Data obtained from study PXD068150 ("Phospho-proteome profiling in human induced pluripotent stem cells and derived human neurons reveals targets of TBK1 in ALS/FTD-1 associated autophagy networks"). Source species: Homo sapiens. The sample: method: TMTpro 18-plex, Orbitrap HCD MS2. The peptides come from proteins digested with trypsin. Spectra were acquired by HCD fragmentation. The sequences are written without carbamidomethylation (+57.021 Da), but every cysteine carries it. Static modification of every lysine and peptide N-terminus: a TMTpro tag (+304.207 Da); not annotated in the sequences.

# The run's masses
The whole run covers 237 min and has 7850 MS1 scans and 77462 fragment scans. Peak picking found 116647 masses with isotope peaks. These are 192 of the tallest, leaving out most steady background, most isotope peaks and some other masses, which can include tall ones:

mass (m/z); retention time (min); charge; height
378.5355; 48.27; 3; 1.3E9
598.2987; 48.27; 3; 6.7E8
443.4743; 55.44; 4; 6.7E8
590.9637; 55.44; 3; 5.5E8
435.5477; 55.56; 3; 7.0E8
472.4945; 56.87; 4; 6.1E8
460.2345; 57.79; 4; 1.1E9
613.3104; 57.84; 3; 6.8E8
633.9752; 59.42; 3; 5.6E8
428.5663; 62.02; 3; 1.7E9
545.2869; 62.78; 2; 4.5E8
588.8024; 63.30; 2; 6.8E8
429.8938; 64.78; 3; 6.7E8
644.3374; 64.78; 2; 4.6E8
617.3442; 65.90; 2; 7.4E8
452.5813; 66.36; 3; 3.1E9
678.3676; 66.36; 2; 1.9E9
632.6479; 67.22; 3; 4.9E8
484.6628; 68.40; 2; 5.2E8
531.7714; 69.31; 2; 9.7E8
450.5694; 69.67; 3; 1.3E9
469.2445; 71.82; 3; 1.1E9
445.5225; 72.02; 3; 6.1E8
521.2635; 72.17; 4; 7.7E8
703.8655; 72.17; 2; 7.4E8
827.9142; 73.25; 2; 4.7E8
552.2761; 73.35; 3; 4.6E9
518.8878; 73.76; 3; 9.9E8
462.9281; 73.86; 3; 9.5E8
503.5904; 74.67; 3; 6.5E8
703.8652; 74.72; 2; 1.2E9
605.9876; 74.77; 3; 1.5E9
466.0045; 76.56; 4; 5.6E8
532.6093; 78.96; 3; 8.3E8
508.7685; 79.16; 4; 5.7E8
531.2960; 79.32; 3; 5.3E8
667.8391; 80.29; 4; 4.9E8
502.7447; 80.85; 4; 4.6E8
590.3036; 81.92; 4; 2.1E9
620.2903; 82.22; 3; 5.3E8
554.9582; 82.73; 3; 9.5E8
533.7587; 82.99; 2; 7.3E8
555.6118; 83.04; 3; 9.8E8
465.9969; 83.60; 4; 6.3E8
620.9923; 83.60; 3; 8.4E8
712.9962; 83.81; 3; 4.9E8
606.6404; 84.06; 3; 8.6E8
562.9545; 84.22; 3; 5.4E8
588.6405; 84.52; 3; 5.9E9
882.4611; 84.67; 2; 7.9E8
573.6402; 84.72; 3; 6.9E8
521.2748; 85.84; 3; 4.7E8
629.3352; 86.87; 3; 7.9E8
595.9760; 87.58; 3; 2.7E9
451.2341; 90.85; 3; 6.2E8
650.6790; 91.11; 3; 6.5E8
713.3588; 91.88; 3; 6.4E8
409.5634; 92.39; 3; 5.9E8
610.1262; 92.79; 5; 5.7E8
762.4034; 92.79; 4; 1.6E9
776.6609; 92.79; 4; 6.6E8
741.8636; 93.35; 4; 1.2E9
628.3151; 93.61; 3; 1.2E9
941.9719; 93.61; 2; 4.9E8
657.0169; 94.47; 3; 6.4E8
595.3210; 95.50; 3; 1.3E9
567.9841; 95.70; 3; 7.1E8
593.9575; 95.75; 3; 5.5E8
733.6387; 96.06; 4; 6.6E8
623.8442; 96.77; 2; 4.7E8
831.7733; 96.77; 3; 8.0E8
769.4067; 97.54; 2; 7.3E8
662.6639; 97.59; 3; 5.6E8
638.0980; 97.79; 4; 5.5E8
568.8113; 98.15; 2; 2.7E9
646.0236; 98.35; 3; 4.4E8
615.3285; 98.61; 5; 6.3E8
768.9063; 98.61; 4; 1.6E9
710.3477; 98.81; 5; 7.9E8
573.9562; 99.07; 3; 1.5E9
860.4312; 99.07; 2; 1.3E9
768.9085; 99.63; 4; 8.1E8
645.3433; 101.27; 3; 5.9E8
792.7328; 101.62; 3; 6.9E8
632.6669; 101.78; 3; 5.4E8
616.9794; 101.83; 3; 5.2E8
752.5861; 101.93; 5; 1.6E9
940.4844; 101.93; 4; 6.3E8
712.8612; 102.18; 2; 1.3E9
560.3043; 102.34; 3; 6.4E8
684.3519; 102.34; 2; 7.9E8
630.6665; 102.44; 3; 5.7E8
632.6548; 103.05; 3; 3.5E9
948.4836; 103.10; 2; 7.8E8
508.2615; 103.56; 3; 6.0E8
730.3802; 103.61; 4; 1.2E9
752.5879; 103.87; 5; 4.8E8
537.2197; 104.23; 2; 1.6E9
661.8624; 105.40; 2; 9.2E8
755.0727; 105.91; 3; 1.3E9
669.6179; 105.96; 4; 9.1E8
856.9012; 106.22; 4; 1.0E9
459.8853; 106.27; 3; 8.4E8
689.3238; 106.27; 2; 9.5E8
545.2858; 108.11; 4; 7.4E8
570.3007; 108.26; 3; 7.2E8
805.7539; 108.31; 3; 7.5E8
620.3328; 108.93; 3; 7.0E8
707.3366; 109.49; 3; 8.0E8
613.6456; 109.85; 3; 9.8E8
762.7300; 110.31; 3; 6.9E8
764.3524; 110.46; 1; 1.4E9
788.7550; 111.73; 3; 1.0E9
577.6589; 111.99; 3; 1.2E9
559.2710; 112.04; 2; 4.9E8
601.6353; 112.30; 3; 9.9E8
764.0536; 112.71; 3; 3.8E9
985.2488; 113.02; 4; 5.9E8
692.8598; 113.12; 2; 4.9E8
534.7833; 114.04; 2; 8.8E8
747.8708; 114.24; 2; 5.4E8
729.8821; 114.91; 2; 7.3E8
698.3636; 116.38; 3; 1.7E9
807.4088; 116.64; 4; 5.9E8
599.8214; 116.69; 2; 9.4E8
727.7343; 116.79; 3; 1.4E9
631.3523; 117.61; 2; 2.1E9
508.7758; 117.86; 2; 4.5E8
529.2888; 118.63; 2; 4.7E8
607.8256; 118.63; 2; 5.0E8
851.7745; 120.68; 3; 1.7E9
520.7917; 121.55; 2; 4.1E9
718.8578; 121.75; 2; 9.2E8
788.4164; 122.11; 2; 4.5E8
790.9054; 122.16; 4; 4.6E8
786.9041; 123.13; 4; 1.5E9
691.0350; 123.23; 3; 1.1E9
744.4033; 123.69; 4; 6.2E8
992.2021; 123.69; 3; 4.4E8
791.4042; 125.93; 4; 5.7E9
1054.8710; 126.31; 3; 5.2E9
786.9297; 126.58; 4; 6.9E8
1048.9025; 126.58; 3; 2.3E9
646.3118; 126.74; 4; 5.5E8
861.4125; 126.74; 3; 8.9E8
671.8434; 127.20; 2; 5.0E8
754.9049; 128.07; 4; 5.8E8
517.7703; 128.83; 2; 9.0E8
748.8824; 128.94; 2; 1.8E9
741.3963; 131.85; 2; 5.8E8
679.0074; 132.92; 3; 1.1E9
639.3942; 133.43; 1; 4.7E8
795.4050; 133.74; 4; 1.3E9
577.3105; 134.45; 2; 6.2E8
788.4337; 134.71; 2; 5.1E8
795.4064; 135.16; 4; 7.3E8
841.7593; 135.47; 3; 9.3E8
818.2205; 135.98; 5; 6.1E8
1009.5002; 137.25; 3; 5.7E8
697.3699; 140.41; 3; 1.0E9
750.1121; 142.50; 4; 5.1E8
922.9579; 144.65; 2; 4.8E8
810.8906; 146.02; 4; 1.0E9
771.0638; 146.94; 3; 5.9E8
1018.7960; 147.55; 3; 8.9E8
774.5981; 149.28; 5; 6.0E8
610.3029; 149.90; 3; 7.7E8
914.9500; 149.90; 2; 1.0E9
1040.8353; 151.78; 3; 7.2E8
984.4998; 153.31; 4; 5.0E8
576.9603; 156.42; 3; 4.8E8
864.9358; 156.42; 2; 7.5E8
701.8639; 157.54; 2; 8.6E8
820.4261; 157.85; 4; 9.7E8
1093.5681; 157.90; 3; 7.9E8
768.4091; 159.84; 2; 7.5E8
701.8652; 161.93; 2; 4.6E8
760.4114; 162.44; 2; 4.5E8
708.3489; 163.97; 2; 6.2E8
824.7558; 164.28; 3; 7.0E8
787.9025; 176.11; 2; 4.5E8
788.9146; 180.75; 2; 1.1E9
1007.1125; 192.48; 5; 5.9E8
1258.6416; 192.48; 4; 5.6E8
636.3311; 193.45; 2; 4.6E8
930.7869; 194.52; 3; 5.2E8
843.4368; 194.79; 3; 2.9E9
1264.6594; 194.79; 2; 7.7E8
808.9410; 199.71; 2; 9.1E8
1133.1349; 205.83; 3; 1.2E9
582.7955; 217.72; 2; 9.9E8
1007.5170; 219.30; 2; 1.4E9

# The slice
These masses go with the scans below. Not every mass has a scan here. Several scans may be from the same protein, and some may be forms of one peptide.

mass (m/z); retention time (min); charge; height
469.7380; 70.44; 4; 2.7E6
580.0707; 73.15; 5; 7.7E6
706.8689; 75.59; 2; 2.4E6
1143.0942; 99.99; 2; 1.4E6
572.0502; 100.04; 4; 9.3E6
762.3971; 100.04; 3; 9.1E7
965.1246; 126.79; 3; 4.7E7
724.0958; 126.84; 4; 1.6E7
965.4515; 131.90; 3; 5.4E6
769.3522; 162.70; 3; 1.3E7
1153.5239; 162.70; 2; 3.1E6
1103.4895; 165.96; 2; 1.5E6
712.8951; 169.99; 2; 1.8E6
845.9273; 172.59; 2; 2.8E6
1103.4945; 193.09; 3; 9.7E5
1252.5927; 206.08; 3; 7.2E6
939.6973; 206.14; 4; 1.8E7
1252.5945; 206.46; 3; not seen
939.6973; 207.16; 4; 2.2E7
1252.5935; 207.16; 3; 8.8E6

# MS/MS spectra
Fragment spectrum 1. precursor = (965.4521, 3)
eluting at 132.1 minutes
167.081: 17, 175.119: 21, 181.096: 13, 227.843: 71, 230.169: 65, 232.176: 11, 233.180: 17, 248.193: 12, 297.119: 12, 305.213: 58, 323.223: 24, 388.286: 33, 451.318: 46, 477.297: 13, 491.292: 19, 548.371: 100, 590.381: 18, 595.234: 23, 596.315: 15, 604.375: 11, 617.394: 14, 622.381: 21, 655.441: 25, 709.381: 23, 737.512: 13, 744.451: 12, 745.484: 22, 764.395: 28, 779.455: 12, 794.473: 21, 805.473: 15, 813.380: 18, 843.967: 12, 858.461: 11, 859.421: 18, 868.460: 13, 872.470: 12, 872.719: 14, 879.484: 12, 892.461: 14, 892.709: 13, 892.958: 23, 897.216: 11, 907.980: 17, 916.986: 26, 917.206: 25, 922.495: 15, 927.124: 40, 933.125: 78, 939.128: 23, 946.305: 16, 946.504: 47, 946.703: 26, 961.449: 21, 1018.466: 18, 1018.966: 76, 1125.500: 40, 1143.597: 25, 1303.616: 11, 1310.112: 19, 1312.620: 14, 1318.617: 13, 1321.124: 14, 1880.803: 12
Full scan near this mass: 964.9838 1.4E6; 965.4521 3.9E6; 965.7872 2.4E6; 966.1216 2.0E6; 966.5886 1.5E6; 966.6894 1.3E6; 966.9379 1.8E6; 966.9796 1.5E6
Top hit: WLN(deam)SGRGDEAS(ph)EEGQNGSSPK, uncertain, 60%; or WLNSGRGDEAS(ph)EEGQN(deam)GSSPK, outside chance, 10%
Protein: Alpha-adducin (ADD1, P35611), if the peptide is right
Matched peaks, assuming the first: intact tag (305.213), y1 (451.318), b1 (491.292), y2 (548.371), b2 (604.375), y3-H2O (617.394), y5 (779.455), b9-NH3 (1303.616)

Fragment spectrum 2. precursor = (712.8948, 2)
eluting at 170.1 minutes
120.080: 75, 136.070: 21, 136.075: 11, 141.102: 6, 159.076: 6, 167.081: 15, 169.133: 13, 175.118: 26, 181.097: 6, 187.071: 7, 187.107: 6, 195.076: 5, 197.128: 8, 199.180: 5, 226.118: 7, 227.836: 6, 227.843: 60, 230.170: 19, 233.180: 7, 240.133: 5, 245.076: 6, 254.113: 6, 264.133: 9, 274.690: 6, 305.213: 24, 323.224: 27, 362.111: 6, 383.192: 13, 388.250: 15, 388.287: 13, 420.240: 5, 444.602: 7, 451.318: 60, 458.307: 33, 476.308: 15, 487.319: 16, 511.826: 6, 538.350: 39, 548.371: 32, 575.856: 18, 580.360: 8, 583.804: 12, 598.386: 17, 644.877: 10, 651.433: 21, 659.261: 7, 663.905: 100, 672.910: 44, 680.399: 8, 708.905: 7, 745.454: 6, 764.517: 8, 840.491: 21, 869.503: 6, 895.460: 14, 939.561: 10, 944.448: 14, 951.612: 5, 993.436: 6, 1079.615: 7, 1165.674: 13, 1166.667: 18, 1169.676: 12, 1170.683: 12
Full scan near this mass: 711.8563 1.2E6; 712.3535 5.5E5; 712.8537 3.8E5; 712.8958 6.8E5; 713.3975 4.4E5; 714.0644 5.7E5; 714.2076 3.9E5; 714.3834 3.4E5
Top hit: T(ph)VPVADVLAR, probable, 90%
Protein: Protein FAM83G (FAM83G, A6ND36)
Matched peaks: y1 (175.118), intact tag (305.213), PVAD internal (383.192), y4 (458.307), b2-H3PO4 (487.319), parent-H3PO4 2+ (663.905), y8 (840.491), b6-H3PO4 (869.503), y9 (939.561)

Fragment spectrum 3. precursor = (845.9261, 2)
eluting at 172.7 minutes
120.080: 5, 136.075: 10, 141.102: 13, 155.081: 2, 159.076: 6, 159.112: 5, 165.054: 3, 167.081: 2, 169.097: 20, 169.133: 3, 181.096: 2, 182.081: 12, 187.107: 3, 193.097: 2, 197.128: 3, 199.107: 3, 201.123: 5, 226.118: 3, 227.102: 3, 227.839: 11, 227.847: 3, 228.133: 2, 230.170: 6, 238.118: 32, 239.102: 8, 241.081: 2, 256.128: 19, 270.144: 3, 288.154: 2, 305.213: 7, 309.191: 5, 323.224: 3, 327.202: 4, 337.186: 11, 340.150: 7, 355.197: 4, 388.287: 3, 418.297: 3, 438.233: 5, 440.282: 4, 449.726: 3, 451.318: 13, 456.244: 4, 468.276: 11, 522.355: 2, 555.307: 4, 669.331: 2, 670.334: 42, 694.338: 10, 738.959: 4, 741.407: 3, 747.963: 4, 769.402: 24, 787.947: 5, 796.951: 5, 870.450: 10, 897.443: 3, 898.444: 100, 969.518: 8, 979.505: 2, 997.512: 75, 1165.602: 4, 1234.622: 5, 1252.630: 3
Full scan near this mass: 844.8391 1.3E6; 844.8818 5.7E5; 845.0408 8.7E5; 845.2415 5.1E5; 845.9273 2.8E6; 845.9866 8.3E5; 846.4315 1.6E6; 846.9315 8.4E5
Top hit: YSDVEVPASVTGY, secure, 99%
Protein: Alpha-adducin (ADD1, P35611)
Matched peaks: immonium Y (136.075), PA-CO internal (141.102), AS internal (159.076), SV-CO internal (159.112), PA internal (169.097), VP-CO internal (169.133), y1 (182.081), SV internal (187.107), VP internal (197.128), VT internal (201.123), PAS-H2O internal (238.118), y2 (239.102), PAS internal (256.128), SVT-H2O internal (270.144), SVT internal (288.154), intact tag (305.213), y3 (340.150), VPAS internal (355.197), a1 (440.282), PASVT internal (456.244), b1 (468.276), b2 (555.307), b3 (670.334), y7 (694.338), a4 (741.407), b4 (769.402), a5 (870.450), b5 (898.444), a6 (969.518), b6-H2O (979.505), b6 (997.512), b8 (1165.602), b9-H2O (1234.622), b9 (1252.630)

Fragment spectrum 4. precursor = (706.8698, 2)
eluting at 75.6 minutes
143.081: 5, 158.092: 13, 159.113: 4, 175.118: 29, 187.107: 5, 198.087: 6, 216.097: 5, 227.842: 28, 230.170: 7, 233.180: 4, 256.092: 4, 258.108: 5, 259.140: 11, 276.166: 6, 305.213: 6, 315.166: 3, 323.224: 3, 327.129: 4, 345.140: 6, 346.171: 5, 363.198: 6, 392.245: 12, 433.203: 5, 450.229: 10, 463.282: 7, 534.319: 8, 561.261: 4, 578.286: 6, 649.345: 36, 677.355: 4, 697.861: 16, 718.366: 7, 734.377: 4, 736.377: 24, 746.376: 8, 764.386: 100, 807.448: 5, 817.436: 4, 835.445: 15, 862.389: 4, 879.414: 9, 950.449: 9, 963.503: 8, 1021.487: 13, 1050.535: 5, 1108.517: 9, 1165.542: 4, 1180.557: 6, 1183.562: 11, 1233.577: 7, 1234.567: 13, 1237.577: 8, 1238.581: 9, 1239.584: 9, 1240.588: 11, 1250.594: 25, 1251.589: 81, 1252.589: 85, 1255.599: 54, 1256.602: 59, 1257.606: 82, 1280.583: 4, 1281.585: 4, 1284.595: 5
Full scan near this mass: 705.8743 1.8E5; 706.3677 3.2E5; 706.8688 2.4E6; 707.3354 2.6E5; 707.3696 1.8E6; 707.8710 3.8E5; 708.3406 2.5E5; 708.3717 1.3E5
Top hit: SAADSVQSSTR, secure, 99%
Protein: Protein FAM83G (FAM83G, A6ND36)
Matched peaks: y1-NH3 (158.092), y1 (175.118), AAD internal (258.108), y2-NH3 (259.140), y2 (276.166), intact tag (305.213), SVQ internal (315.166), AADS internal (345.140), y3-NH3 (346.171), y3 (363.198), b1 (392.245), y4-NH3 (433.203), y4 (450.229), b2 (463.282), b3 (534.319), y5-NH3 (561.261), y5 (578.286), b4 (649.345), y6 (677.355), parent-H2O 2+ (697.861), b5-H2O (718.366), b5 (736.377), y7-H2O (746.376), y7 (764.386), a6 (807.448), b6-H2O (817.436), b6 (835.445), y8-NH3 (862.389), y8 (879.414), y9 (950.449), b7 (963.503), y10 (1021.487), b8 (1050.535)

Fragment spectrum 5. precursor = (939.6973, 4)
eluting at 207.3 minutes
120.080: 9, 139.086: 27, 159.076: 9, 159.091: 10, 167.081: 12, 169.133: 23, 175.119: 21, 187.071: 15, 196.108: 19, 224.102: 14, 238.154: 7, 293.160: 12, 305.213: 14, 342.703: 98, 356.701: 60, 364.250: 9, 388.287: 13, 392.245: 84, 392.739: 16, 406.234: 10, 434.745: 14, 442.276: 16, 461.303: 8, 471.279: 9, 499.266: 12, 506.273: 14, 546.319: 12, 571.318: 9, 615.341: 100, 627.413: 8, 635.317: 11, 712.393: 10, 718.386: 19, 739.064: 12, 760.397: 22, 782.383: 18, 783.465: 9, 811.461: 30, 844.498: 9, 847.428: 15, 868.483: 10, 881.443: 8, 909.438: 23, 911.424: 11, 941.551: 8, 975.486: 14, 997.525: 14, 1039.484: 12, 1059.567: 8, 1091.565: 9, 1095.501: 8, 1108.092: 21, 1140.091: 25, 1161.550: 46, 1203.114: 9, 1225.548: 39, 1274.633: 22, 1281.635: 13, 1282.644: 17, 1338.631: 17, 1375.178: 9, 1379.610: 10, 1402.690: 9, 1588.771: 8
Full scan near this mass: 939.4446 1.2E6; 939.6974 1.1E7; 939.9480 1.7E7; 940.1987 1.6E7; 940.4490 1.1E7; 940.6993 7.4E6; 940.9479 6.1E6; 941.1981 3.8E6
Top hit: SPGS(ph)PVGEGTGS(ph)PPKWQIGEQEFEALM(ox)R, probable, 95%
Protein: Alpha-adducin (ADD1, P35611)
Matched peaks: immonium F (120.080), GT internal (159.076), immonium W (159.091), y1 (175.119), GE internal (187.071), intact tag (305.213), a1 (364.250), b1 (392.245), y4-CH4SO (442.276), a2 (461.303), y4 (506.273), b3 (546.319), y5-CH4SO (571.318), b4-H3PO4 (615.341), PPK internal (627.413), y5 (635.317), b5-H3PO4 (712.393), y6-CH4SO (718.386), y16 3+ (760.397), y6 (782.383), b6-H3PO4 (811.461), PKWQ internal (844.498), y7-CH4SO (847.428), b7-H3PO4 (868.483), a6 (881.443), b6 (909.438), y7 (911.424), PPKWQ internal (941.551), y8-CH4SO (975.486), b8-H3PO4 (997.525), y8 (1039.484), y15-CH4SO 2+ (1059.567), y15 2+ (1091.565), b8 (1095.501), y16-CH4SO 2+ (1108.092), y16 2+ (1140.091), y10-CH4SO (1161.550), y18-H3PO4 2+ (1203.114), y10 (1225.548), y11-CH4SO (1274.633), y11 (1338.631), y22-H3PO4 2+ (1375.178), b12-H3PO4 (1379.610), y12-CH4SO (1402.690), y13-CH4SO (1588.771)

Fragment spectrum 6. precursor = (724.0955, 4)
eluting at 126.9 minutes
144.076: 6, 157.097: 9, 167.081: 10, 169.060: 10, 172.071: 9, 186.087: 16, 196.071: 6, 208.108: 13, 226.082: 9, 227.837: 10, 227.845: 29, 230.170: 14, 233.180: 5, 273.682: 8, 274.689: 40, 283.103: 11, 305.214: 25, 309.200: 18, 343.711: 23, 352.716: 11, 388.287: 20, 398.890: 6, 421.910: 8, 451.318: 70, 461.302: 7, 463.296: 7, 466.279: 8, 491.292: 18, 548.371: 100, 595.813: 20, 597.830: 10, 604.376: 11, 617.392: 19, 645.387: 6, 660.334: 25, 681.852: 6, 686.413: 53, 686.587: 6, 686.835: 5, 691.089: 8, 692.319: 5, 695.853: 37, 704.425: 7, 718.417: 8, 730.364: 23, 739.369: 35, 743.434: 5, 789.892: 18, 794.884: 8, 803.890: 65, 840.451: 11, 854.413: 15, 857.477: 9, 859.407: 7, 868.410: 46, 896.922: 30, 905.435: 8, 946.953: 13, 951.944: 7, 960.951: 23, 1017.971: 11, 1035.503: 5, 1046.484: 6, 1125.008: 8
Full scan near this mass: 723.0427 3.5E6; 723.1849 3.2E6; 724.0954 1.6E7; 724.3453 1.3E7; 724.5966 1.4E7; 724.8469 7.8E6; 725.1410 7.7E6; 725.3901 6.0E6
Top hit: WLNSGRGDEASEEGQNGSS(ph)PK, secure, 99%
Protein: Alpha-adducin (ADD1, P35611)
Matched peaks: NG-CO internal (144.076), NG internal (172.071), GQ internal (186.087), y2 2+ (274.689), intact tag (305.214), y3-H3PO4 2+ (309.200), y4-H3PO4 2+ (352.716), y1 (451.318), a1 (463.296), b1 (491.292), y2 (548.371), b8 2+ (595.813), b2 (604.376), y3-H3PO4 (617.392), b9 2+ (660.334), b10 2+ (695.853), y4-H3PO4 (704.425), b3 (718.417), b11-H2O 2+ (730.364), b11 2+ (739.369), b12-H2O 2+ (794.884), b12 2+ (803.890), b13-H2O 2+ (859.407), b13 2+ (868.410), b14 2+ (896.922), b15-H2O 2+ (951.944), b15 2+ (960.951), b16 2+ (1017.971), b17 2+ (1046.484)

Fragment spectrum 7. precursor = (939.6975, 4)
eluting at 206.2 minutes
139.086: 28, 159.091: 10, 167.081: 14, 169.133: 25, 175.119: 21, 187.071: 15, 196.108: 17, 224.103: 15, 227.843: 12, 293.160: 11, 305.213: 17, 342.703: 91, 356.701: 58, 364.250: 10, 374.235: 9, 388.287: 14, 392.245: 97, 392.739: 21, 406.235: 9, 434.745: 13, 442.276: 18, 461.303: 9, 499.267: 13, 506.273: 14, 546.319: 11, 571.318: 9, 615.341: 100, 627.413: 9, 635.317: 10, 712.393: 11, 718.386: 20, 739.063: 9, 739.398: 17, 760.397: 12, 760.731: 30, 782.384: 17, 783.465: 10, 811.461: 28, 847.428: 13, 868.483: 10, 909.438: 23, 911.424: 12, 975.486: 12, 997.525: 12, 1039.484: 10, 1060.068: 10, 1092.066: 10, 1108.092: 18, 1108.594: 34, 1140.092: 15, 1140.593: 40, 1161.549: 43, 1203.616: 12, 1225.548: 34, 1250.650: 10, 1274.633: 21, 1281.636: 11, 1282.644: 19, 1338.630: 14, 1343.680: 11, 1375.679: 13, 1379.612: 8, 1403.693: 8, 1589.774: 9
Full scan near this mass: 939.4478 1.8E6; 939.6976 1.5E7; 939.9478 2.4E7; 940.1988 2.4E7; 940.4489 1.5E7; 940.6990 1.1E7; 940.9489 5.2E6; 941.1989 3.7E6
Same precursor as scan 5. Recurring here: scan 5's y5, y6, y7, y8, y10, y11, y16 2+ and y16 3+.
Top hit: SPGS(ph)PVGEGTGS(ph)PPKWQIGEQEFEALM(ox)R, probable, 85%; or SPGS(ph)PVGEGT(ph)GSPPKWQIGEQEFEALM(ox)R, outside chance, 10%
Same sequence; the site is what is uncertain.
Protein: Alpha-adducin (ADD1, P35611)
Matched peaks, assuming the first: immonium W (159.091), y1 (175.119), intact tag (305.213), a1 (364.250), b1 (392.245), y4-CH4SO (442.276), a2 (461.303), y4 (506.273), b3 (546.319), y5-CH4SO (571.318), b4-H3PO4 (615.341), PPK internal (627.413), y5 (635.317), b5-H3PO4 (712.393), y6-CH4SO (718.386), y16 3+ (760.397), y16 3+ 13C (760.731), y6 (782.384), b6-H3PO4 (811.461), y7-CH4SO (847.428), b7-H3PO4 (868.483), b6 (909.438), y7 (911.424), y8-CH4SO (975.486), b8-H3PO4 (997.525), y8 (1039.484), y16-CH4SO 2+ (1108.092), y16-CH4SO 2+ 13C (1108.594), y16 2+ (1140.092), y16 2+ 13C (1140.593), y10-CH4SO (1161.549), y10 (1225.548), y11-CH4SO (1274.633), y11 (1338.630), b12-H3PO4 (1379.612)

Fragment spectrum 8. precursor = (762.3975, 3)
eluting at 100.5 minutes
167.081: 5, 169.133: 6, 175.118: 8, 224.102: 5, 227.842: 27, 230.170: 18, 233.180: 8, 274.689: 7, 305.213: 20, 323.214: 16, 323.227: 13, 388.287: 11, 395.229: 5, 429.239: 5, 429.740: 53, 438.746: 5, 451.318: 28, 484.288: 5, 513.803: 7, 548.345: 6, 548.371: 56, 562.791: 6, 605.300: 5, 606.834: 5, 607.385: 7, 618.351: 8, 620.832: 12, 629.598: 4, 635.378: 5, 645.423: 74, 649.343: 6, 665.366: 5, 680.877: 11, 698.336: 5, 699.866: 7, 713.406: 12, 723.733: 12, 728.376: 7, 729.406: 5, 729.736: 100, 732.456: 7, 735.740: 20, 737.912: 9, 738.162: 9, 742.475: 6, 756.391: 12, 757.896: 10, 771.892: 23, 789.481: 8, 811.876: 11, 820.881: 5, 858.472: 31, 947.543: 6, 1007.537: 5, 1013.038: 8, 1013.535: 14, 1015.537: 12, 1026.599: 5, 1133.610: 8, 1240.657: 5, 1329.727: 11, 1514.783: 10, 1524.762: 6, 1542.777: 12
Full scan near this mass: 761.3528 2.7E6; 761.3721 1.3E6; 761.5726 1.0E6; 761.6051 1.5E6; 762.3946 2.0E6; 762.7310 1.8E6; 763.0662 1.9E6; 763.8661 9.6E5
Top hit: SRSPGS(ph)PVGEGTGSPPK, secure, 99%
Protein: Alpha-adducin (ADD1, P35611)
Matched peaks: y2 2+ (274.689), intact tag (305.213), y3 2+ (323.214), b5 2+ (395.229), b6-H3PO4 2+ (429.740), y1 (451.318), b2 (548.345), y2 (548.371), b9 2+ (605.300), a3 (607.385), b3-NH3 (618.351), b10-H3PO4 2+ (620.832), b3 (635.378), y3 (645.423), b11-H3PO4 2+ (649.343), y11 2+ (665.366), b11 2+ (698.336), b12-H3PO4 2+ (699.866), b13-H3PO4 2+ (728.376), parent-H3PO4 3+ (729.736), y4 (732.456), parent-H2O 3+ (756.391), b14-H3PO4 2+ (771.892), y5 (789.481), b14-H2O 2+ (811.876), b14 2+ (820.881), b6-H3PO4 (858.472), y7 (947.543), y9 (1133.610), b10-H3PO4 (1240.657), y11 (1329.727), b14-H3PO4 (1542.777)

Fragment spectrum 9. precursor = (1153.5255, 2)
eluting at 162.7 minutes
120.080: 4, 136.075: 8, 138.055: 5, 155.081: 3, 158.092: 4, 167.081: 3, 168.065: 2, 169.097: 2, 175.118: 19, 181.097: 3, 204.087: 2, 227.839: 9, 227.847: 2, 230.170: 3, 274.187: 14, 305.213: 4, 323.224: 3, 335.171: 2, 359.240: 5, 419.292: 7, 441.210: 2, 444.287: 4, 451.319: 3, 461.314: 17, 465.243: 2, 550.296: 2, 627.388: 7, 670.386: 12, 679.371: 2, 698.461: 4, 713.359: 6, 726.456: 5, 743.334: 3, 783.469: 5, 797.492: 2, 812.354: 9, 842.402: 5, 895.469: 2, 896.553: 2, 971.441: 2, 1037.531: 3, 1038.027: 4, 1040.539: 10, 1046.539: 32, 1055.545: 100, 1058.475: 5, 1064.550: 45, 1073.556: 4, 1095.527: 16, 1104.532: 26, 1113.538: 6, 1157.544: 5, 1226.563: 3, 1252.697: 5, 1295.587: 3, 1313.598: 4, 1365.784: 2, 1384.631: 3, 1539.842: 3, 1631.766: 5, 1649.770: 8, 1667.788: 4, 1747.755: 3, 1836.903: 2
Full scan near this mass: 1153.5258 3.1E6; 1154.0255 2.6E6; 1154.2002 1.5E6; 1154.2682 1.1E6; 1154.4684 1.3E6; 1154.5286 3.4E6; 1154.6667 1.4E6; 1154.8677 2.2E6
Top hit: RPS(ph)VASS(ph)VSEEYFEVR, probable, 85%; or RPS(ph)VAS(ph)SVSEEYFEVR, outside chance, 10%
Same sequence; the site is what is uncertain.
Protein: Protein FAM83G (FAM83G, A6ND36)
Matched peaks, assuming the first: immonium F (120.080), immonium Y (136.075), y1-NH3 (158.092), y1 (175.118), y2 (274.187), intact tag (305.213), b1 (461.314), y4 (550.296), b3-H3PO4 (627.388), y5 (713.359), b4-H3PO4 (726.456), b5-H3PO4 (797.492), y6 (842.402), b5 (895.469), y7 (971.441), y8 (1058.475), parent-H3PO4 2+ (1104.532), y9 (1157.544), y10-H3PO4 (1226.563), y11-H3PO4 (1313.598), y12-H3PO4 (1384.631), y15-H3PO4 (1747.755)

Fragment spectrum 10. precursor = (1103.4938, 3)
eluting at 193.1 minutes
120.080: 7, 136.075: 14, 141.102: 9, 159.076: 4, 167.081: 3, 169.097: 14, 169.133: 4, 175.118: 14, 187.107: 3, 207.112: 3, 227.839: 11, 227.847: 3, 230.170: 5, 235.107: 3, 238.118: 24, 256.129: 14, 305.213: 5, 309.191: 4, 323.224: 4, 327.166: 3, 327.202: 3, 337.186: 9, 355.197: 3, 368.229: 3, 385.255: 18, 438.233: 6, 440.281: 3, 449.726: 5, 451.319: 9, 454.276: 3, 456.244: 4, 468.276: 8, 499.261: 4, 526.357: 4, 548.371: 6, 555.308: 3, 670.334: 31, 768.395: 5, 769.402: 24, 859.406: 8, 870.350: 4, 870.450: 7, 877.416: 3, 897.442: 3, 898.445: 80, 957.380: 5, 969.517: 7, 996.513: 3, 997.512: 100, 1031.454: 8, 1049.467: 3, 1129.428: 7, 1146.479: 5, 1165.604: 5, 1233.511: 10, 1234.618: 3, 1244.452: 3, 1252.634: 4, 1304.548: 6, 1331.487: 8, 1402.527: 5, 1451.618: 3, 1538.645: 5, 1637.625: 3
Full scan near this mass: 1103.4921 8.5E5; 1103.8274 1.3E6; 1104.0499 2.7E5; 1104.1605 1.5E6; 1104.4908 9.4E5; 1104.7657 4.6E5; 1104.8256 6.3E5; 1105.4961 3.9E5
Against scan 3, the neutral mass is about 1617.62 Da heavier. Shared peaks include scan 3's b1, b2, b3, b4, b5, b6, b8 and b9.
Top hit: YSDVEVPASVTGYSFASDGDSGTCS(ph)PLR, probable, 95%
Protein: Alpha-adducin (ADD1, P35611)
Matched peaks: immonium F (120.080), immonium Y (136.075), PA-CO internal (141.102), AS internal (159.076), PA internal (169.097), y1 (175.118), SV internal (187.107), SF-CO internal (207.112), SF internal (235.107), PAS-H2O internal (238.118), PAS internal (256.129), intact tag (305.213), VPAS internal (355.197), y3-NH3 (368.229), y3 (385.255), a1 (440.281), y4-H3PO4 (454.276), PASVT internal (456.244), b1 (468.276), b2 (555.308), b3 (670.334), b4 (769.402), y8-H3PO4 (859.406), y7 (870.350), a5 (870.450), b5 (898.445), y8 (957.380), a6 (969.517), b6 (997.512), y10-H3PO4 (1031.454), y10 (1129.428), y11-H3PO4 (1146.479), b8 (1165.604), y12-H3PO4 (1233.511), b9-H2O (1234.618), y11 (1244.452), b9 (1252.634), y13-H3PO4 (1304.548), y12 (1331.487), y13 (1402.527), y14-H3PO4 (1451.618), y15-H3PO4 (1538.645)

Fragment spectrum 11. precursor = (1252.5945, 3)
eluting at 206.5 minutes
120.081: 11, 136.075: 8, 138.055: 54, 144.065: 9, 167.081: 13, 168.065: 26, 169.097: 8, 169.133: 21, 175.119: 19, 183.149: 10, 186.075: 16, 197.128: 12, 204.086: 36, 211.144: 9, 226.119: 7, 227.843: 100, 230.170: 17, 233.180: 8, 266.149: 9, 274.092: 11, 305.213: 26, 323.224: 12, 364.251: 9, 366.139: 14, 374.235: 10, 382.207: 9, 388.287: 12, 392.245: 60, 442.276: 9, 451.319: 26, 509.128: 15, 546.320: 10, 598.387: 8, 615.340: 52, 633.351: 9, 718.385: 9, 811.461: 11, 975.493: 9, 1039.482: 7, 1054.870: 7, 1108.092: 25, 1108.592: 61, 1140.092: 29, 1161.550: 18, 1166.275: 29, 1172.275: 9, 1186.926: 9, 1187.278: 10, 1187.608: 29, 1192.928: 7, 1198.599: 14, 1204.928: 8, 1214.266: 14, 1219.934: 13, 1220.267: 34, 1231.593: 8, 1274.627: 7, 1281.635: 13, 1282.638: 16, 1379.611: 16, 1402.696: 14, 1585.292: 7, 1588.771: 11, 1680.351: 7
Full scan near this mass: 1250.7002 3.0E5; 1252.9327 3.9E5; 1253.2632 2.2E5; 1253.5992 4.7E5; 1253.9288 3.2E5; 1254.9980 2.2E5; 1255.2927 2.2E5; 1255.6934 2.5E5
The same neutral mass as scan 7, at another charge and at about the same time. Recurring here: scan 7's b1, b3, y1, y8 and y16 2+.
Top hit: SPGS(ph)PVGEGTGS(ph)PPKWQIGEQEFEALM(ox)R, favoured, 80%; or SPGS(ph)PVGEGT(ph)GSPPKWQIGEQEFEALM(ox)R, outside chance, 10%
Same sequence; the site is what is uncertain.
Protein: Alpha-adducin (ADD1, P35611)
Matched peaks, assuming the first: immonium F (120.081), y1 (175.119), intact tag (305.213), a1 (364.251), b1 (392.245), y4-CH4SO (442.276), b3 (546.320), b4-H3PO4 (615.340), y6-CH4SO (718.385), b6-H3PO4 (811.461), y8-CH4SO (975.493), y8 (1039.482), y16-CH4SO 2+ (1108.092), y16-CH4SO 2+ 13C (1108.592), y16 2+ (1140.092), y10-CH4SO (1161.550), parent-H3PO4 3+ (1219.934), parent-H3PO4 3+ 13C (1220.267), y11-CH4SO (1274.627), b12-H3PO4 (1379.611), y12-CH4SO (1402.696), y13-CH4SO (1588.771)

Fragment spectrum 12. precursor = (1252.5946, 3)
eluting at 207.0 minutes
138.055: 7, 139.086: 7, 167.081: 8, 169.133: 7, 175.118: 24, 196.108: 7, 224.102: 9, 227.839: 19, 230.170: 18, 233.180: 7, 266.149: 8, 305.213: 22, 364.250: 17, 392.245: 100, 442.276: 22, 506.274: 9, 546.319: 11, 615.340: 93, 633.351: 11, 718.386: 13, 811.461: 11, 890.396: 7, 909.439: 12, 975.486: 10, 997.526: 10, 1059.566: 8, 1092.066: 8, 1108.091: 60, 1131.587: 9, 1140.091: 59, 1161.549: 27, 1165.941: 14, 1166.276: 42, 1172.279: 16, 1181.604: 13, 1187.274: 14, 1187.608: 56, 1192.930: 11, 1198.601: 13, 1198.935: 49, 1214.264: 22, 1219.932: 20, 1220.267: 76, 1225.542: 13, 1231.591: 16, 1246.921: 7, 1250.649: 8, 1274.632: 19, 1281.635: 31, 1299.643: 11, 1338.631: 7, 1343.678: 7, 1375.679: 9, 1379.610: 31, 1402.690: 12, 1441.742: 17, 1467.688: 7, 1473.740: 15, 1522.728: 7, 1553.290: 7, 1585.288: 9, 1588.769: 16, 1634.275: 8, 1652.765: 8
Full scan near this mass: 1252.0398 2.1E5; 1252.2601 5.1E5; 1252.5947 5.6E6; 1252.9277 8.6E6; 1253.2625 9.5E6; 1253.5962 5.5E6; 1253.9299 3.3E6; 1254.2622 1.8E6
The same neutral mass as scan 7, at another charge. Recurring here: scan 7's b1, b3, b6, y1, y4, y10, y11 and y16 2+.
Top hit: SPGS(ph)PVGEGTGS(ph)PPKWQIGEQEFEALM(ox)R, favoured, 80%; or SPGS(ph)PVGEGT(ph)GSPPKWQIGEQEFEALM(ox)R, outside chance, 10%
Same sequence; the site is what is uncertain.
Protein: Alpha-adducin (ADD1, P35611)
Matched peaks, assuming the first: y1 (175.118), intact tag (305.213), a1 (364.250), b1 (392.245), y4-CH4SO (442.276), y4 (506.274), b3 (546.319), b4-H3PO4 (615.340), y6-CH4SO (718.386), b6-H3PO4 (811.461), b6 (909.439), y8-CH4SO (975.486), b8-H3PO4 (997.526), y16-CH4SO 2+ (1108.091), y16-NH3 2+ (1131.587), y16 2+ (1140.091), y10-CH4SO (1161.549), parent-H3PO4 3+ (1219.932), parent-H3PO4 3+ 13C (1220.267), y10 (1225.542), parent-NH3 3+ (1246.921), y11-CH4SO (1274.632), y11 (1338.631), b12-H3PO4 (1379.610), y12-CH4SO (1402.690), y13-CH4SO (1588.769), y13 (1652.765)

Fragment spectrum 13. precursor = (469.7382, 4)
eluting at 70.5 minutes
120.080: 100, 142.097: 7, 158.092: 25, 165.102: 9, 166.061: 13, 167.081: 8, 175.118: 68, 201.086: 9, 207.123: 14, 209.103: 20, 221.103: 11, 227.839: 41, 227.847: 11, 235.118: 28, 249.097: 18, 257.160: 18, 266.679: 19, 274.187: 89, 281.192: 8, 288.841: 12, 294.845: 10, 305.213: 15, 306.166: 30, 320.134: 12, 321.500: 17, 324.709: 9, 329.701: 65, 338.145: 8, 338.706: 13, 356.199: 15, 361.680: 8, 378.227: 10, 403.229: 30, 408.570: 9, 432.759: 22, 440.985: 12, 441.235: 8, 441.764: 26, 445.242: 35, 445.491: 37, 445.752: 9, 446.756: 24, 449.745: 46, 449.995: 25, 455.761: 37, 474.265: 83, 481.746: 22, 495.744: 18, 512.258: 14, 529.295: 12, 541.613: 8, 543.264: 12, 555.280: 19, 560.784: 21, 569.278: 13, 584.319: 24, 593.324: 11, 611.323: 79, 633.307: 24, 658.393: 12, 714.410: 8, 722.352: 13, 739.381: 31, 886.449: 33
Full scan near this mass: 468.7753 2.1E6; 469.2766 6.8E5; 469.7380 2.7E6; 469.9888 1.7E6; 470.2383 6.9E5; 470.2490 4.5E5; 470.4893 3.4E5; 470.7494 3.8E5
Top hit: ARGS(ph)PHFQHAEVR, secure, 99%
Protein: Angiomotin-like protein 2 (AMOTL2, Q9Y2J4)
Matched peaks: immonium F (120.080), y1-NH3 (158.092), y1 (175.118), AE internal (201.086), PH-CO internal (207.123), HA internal (209.103), PH internal (235.118), y2-NH3 (257.160), b2 2+ (266.679), y2 (274.187), intact tag (305.213), y5 2+ (306.166), HAE-H2O internal (320.134), b4-H3PO4 2+ (329.701), HAE internal (338.145), y6-NH3 2+ (361.680), b5-H3PO4 2+ (378.227), y3 (403.229), parent-H3PO4 4+ (445.242), parent-H3PO4 4+ 13C (445.491), b6-H3PO4 2+ (446.756), y4 (474.265), b6 2+ (495.744), y8 2+ (512.258), y9 2+ (560.784), b7 2+ (569.278), b8-H3PO4 2+ (584.319), y5 (611.323), b8 2+ (633.307), b4-H3PO4 (658.393), y6-NH3 (722.352), y6 (739.381), y7 (886.449)

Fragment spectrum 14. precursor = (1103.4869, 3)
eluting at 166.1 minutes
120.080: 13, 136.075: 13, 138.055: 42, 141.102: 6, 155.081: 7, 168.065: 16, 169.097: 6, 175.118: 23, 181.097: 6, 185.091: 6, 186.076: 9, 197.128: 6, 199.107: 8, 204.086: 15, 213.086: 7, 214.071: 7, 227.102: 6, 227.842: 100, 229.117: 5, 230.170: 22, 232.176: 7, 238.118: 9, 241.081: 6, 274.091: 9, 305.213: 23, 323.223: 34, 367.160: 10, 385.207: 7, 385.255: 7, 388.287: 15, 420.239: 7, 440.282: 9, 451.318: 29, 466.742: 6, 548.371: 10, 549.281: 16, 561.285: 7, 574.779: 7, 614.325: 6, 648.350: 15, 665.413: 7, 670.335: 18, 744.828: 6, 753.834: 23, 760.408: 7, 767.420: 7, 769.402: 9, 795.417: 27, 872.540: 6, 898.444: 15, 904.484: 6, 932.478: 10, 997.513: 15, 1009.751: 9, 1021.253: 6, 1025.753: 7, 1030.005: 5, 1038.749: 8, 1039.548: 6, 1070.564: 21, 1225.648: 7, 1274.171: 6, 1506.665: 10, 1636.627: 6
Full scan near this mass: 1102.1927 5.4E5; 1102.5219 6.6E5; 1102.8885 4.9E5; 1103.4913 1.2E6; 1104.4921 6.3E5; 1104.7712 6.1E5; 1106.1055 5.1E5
Top hit: YSDVEVPASVTGYSFAS(ph)DGDSGTCSPLR, outside chance, 25%; or YSDVEVPASVTGYSFASDGDSGTCS(ph)PLR, outside chance, 25%; or YSDVEVPASVTGYSFASDGDS(ph)GTCSPLR, outside chance, 10%; or YSDVEVPASVTGYS(ph)FASDGDSGTCSPLR, outside chance, 10%
Same sequence; the site is what is uncertain.
Protein: Alpha-adducin (ADD1, P35611), if the peptide is right
Matched peaks, assuming the first: immonium F (120.080), immonium Y (136.075), y1 (175.118), intact tag (305.213), y3 (385.255), a1 (440.282), b3 (670.335), b4 (769.402), b5 (898.444), b6 (997.513), y15 (1636.627)

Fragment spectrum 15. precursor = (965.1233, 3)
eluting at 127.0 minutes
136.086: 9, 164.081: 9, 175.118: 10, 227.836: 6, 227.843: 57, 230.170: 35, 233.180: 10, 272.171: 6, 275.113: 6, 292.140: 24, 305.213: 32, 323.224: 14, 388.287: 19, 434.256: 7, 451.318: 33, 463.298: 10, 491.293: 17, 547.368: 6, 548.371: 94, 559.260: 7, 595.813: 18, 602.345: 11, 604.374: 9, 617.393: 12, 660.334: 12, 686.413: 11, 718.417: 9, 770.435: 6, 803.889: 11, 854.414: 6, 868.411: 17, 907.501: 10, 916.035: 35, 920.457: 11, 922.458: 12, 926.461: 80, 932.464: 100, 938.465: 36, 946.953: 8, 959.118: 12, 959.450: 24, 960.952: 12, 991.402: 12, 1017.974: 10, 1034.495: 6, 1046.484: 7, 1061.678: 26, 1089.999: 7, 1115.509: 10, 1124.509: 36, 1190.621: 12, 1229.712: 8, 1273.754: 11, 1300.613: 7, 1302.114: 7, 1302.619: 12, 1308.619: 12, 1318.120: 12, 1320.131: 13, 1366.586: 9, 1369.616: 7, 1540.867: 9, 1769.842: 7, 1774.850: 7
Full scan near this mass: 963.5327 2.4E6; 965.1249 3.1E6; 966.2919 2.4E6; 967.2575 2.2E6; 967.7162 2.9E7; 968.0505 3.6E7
The same neutral mass as scan 6, at another charge and at about the same time. The peaks in common include that scan's b9 2+, b12 2+, b13 2+, b15 2+, b16 2+, b17 2+, y1 and y2.
Top hit: WLNSGRGDEASEEGQNGSS(ph)PK, secure, 99%
Protein: Alpha-adducin (ADD1, P35611)
Matched peaks: intact tag (305.213), y1 (451.318), a1 (463.298), b1 (491.293), y2 (548.371), b8 2+ (595.813), b2 (604.374), y3-H3PO4 (617.393), b9 2+ (660.334), b3 (718.417), b12 2+ (803.889), b13 2+ (868.411), parent-H3PO4 3+ (932.464), parent-H2O 3+ (959.118), parent-NH3 3+ (959.450), b15 2+ (960.952), b16 2+ (1017.974), b17 2+ (1046.484), b18 2+ (1089.999), b19-H3PO4 2+ (1124.509), b8 (1190.621)

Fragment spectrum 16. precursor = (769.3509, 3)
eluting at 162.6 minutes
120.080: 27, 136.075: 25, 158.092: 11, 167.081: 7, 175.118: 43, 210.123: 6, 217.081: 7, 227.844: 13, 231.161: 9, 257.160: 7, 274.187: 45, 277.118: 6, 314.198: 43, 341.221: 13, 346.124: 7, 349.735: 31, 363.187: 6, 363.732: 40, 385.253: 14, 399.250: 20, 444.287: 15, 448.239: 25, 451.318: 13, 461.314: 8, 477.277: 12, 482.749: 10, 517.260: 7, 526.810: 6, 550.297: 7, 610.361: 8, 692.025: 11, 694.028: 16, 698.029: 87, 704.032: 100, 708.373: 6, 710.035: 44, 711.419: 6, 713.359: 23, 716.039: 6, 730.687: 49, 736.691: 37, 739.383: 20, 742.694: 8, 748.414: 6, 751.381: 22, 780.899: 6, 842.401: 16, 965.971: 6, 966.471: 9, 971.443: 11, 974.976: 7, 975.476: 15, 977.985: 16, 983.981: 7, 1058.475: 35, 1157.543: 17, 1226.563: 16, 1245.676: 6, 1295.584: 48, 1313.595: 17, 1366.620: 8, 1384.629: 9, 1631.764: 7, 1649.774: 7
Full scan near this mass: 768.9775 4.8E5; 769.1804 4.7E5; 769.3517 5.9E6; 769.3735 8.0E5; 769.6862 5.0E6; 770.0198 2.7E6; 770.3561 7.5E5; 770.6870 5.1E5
Same neutral mass as scan 9, in a different charge state and at about the same time. A modification may sit on another residue here, which would move the fragments between the two sites. The peaks in common include that scan's y1, y2, y4, y5, y6, y7, y8 and y9.
Top hit: RPS(ph)VAS(ph)SVSEEYFEVR, uncertain, 55%; or RPS(ph)VASS(ph)VSEEYFEVR, uncertain, 45%
Same sequence; the site is what is uncertain.
Protein: Protein FAM83G (FAM83G, A6ND36)
Matched peaks, assuming the first: immonium F (120.080), immonium Y (136.075), y1-NH3 (158.092), y1 (175.118), SE internal (217.081), b1 2+ (231.161), y2-NH3 (257.160), y2 (274.187), FE internal (277.118), b3-H3PO4 2+ (314.198), SEE internal (346.124), b3 2+ (363.187), b4-H3PO4 2+ (363.732), b5-H3PO4 2+ (399.250), b5 2+ (448.239), b1 (461.314), b6-H3PO4 2+ (482.749), y4 (550.297), y5 (713.359), parent-H3PO4 3+ (736.691), y6 (842.401), y7 (971.443), y8 (1058.475), y9 (1157.543), y10-H2O (1226.563), y11-H3PO4 (1313.595), y12-H3PO4 (1384.629)

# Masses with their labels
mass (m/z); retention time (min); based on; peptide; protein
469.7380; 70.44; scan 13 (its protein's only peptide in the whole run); ARGS(ph)PHFQHAEVR; AMOTL2 (rests on one peptide)
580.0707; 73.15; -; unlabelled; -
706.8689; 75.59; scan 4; SAADSVQSSTR; FAM83G
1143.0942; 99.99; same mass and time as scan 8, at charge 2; SRSPGS(ph)PVGEGTGSPPK; ADD1
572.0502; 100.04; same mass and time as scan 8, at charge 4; SRSPGS(ph)PVGEGTGSPPK; ADD1
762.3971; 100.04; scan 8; SRSPGS(ph)PVGEGTGSPPK; ADD1
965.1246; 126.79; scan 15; WLNSGRGDEASEEGQNGSS(ph)PK; ADD1
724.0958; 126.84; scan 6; WLNSGRGDEASEEGQNGSS(ph)PK; ADD1
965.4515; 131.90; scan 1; WLN(deam)SGRGDEAS(ph)EEGQNGSSPK (uncertain); ADD1, if the peptide is right
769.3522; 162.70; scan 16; RPS(ph)VAS(ph)SVSEEYFEVR (site uncertain); FAM83G
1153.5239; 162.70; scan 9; RPS(ph)VASS(ph)VSEEYFEVR (site uncertain); FAM83G
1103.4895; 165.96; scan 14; YSDVEVPASVTGYSFAS(ph)DGDSGTCSPLR (only a guess); ADD1, if the peptide is right
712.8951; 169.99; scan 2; T(ph)VPVADVLAR; FAM83G
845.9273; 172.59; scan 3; YSDVEVPASVTGY; ADD1
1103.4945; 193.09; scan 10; YSDVEVPASVTGYSFASDGDSGTCS(ph)PLR; ADD1
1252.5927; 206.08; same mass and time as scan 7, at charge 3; SPGS(ph)PVGEGTGS(ph)PPKWQIGEQEFEALM(ox)R (site uncertain); ADD1
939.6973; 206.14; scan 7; SPGS(ph)PVGEGTGS(ph)PPKWQIGEQEFEALM(ox)R (site uncertain); ADD1
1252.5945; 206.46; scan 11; SPGS(ph)PVGEGTGS(ph)PPKWQIGEQEFEALM(ox)R (site uncertain); ADD1
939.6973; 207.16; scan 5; SPGS(ph)PVGEGTGS(ph)PPKWQIGEQEFEALM(ox)R; ADD1
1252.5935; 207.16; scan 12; SPGS(ph)PVGEGTGS(ph)PPKWQIGEQEFEALM(ox)R (site uncertain); ADD1

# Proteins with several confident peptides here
- Scans 2, 4, 9 and 16: 3 peptides of Protein FAM83G (FAM83G, A6ND36). These scans cover residues 509-518, 608-623 and 722-732 of its 823 residues.
- Scans 3, 5, 6, 7, 8, 10, 11, 12 and 15: 5 peptides of Alpha-adducin (ADD1, P35611). These scans cover residues 353-382, 407-434 and 447-467 of its 737 residues. Scans 1 and 14 may belong here too.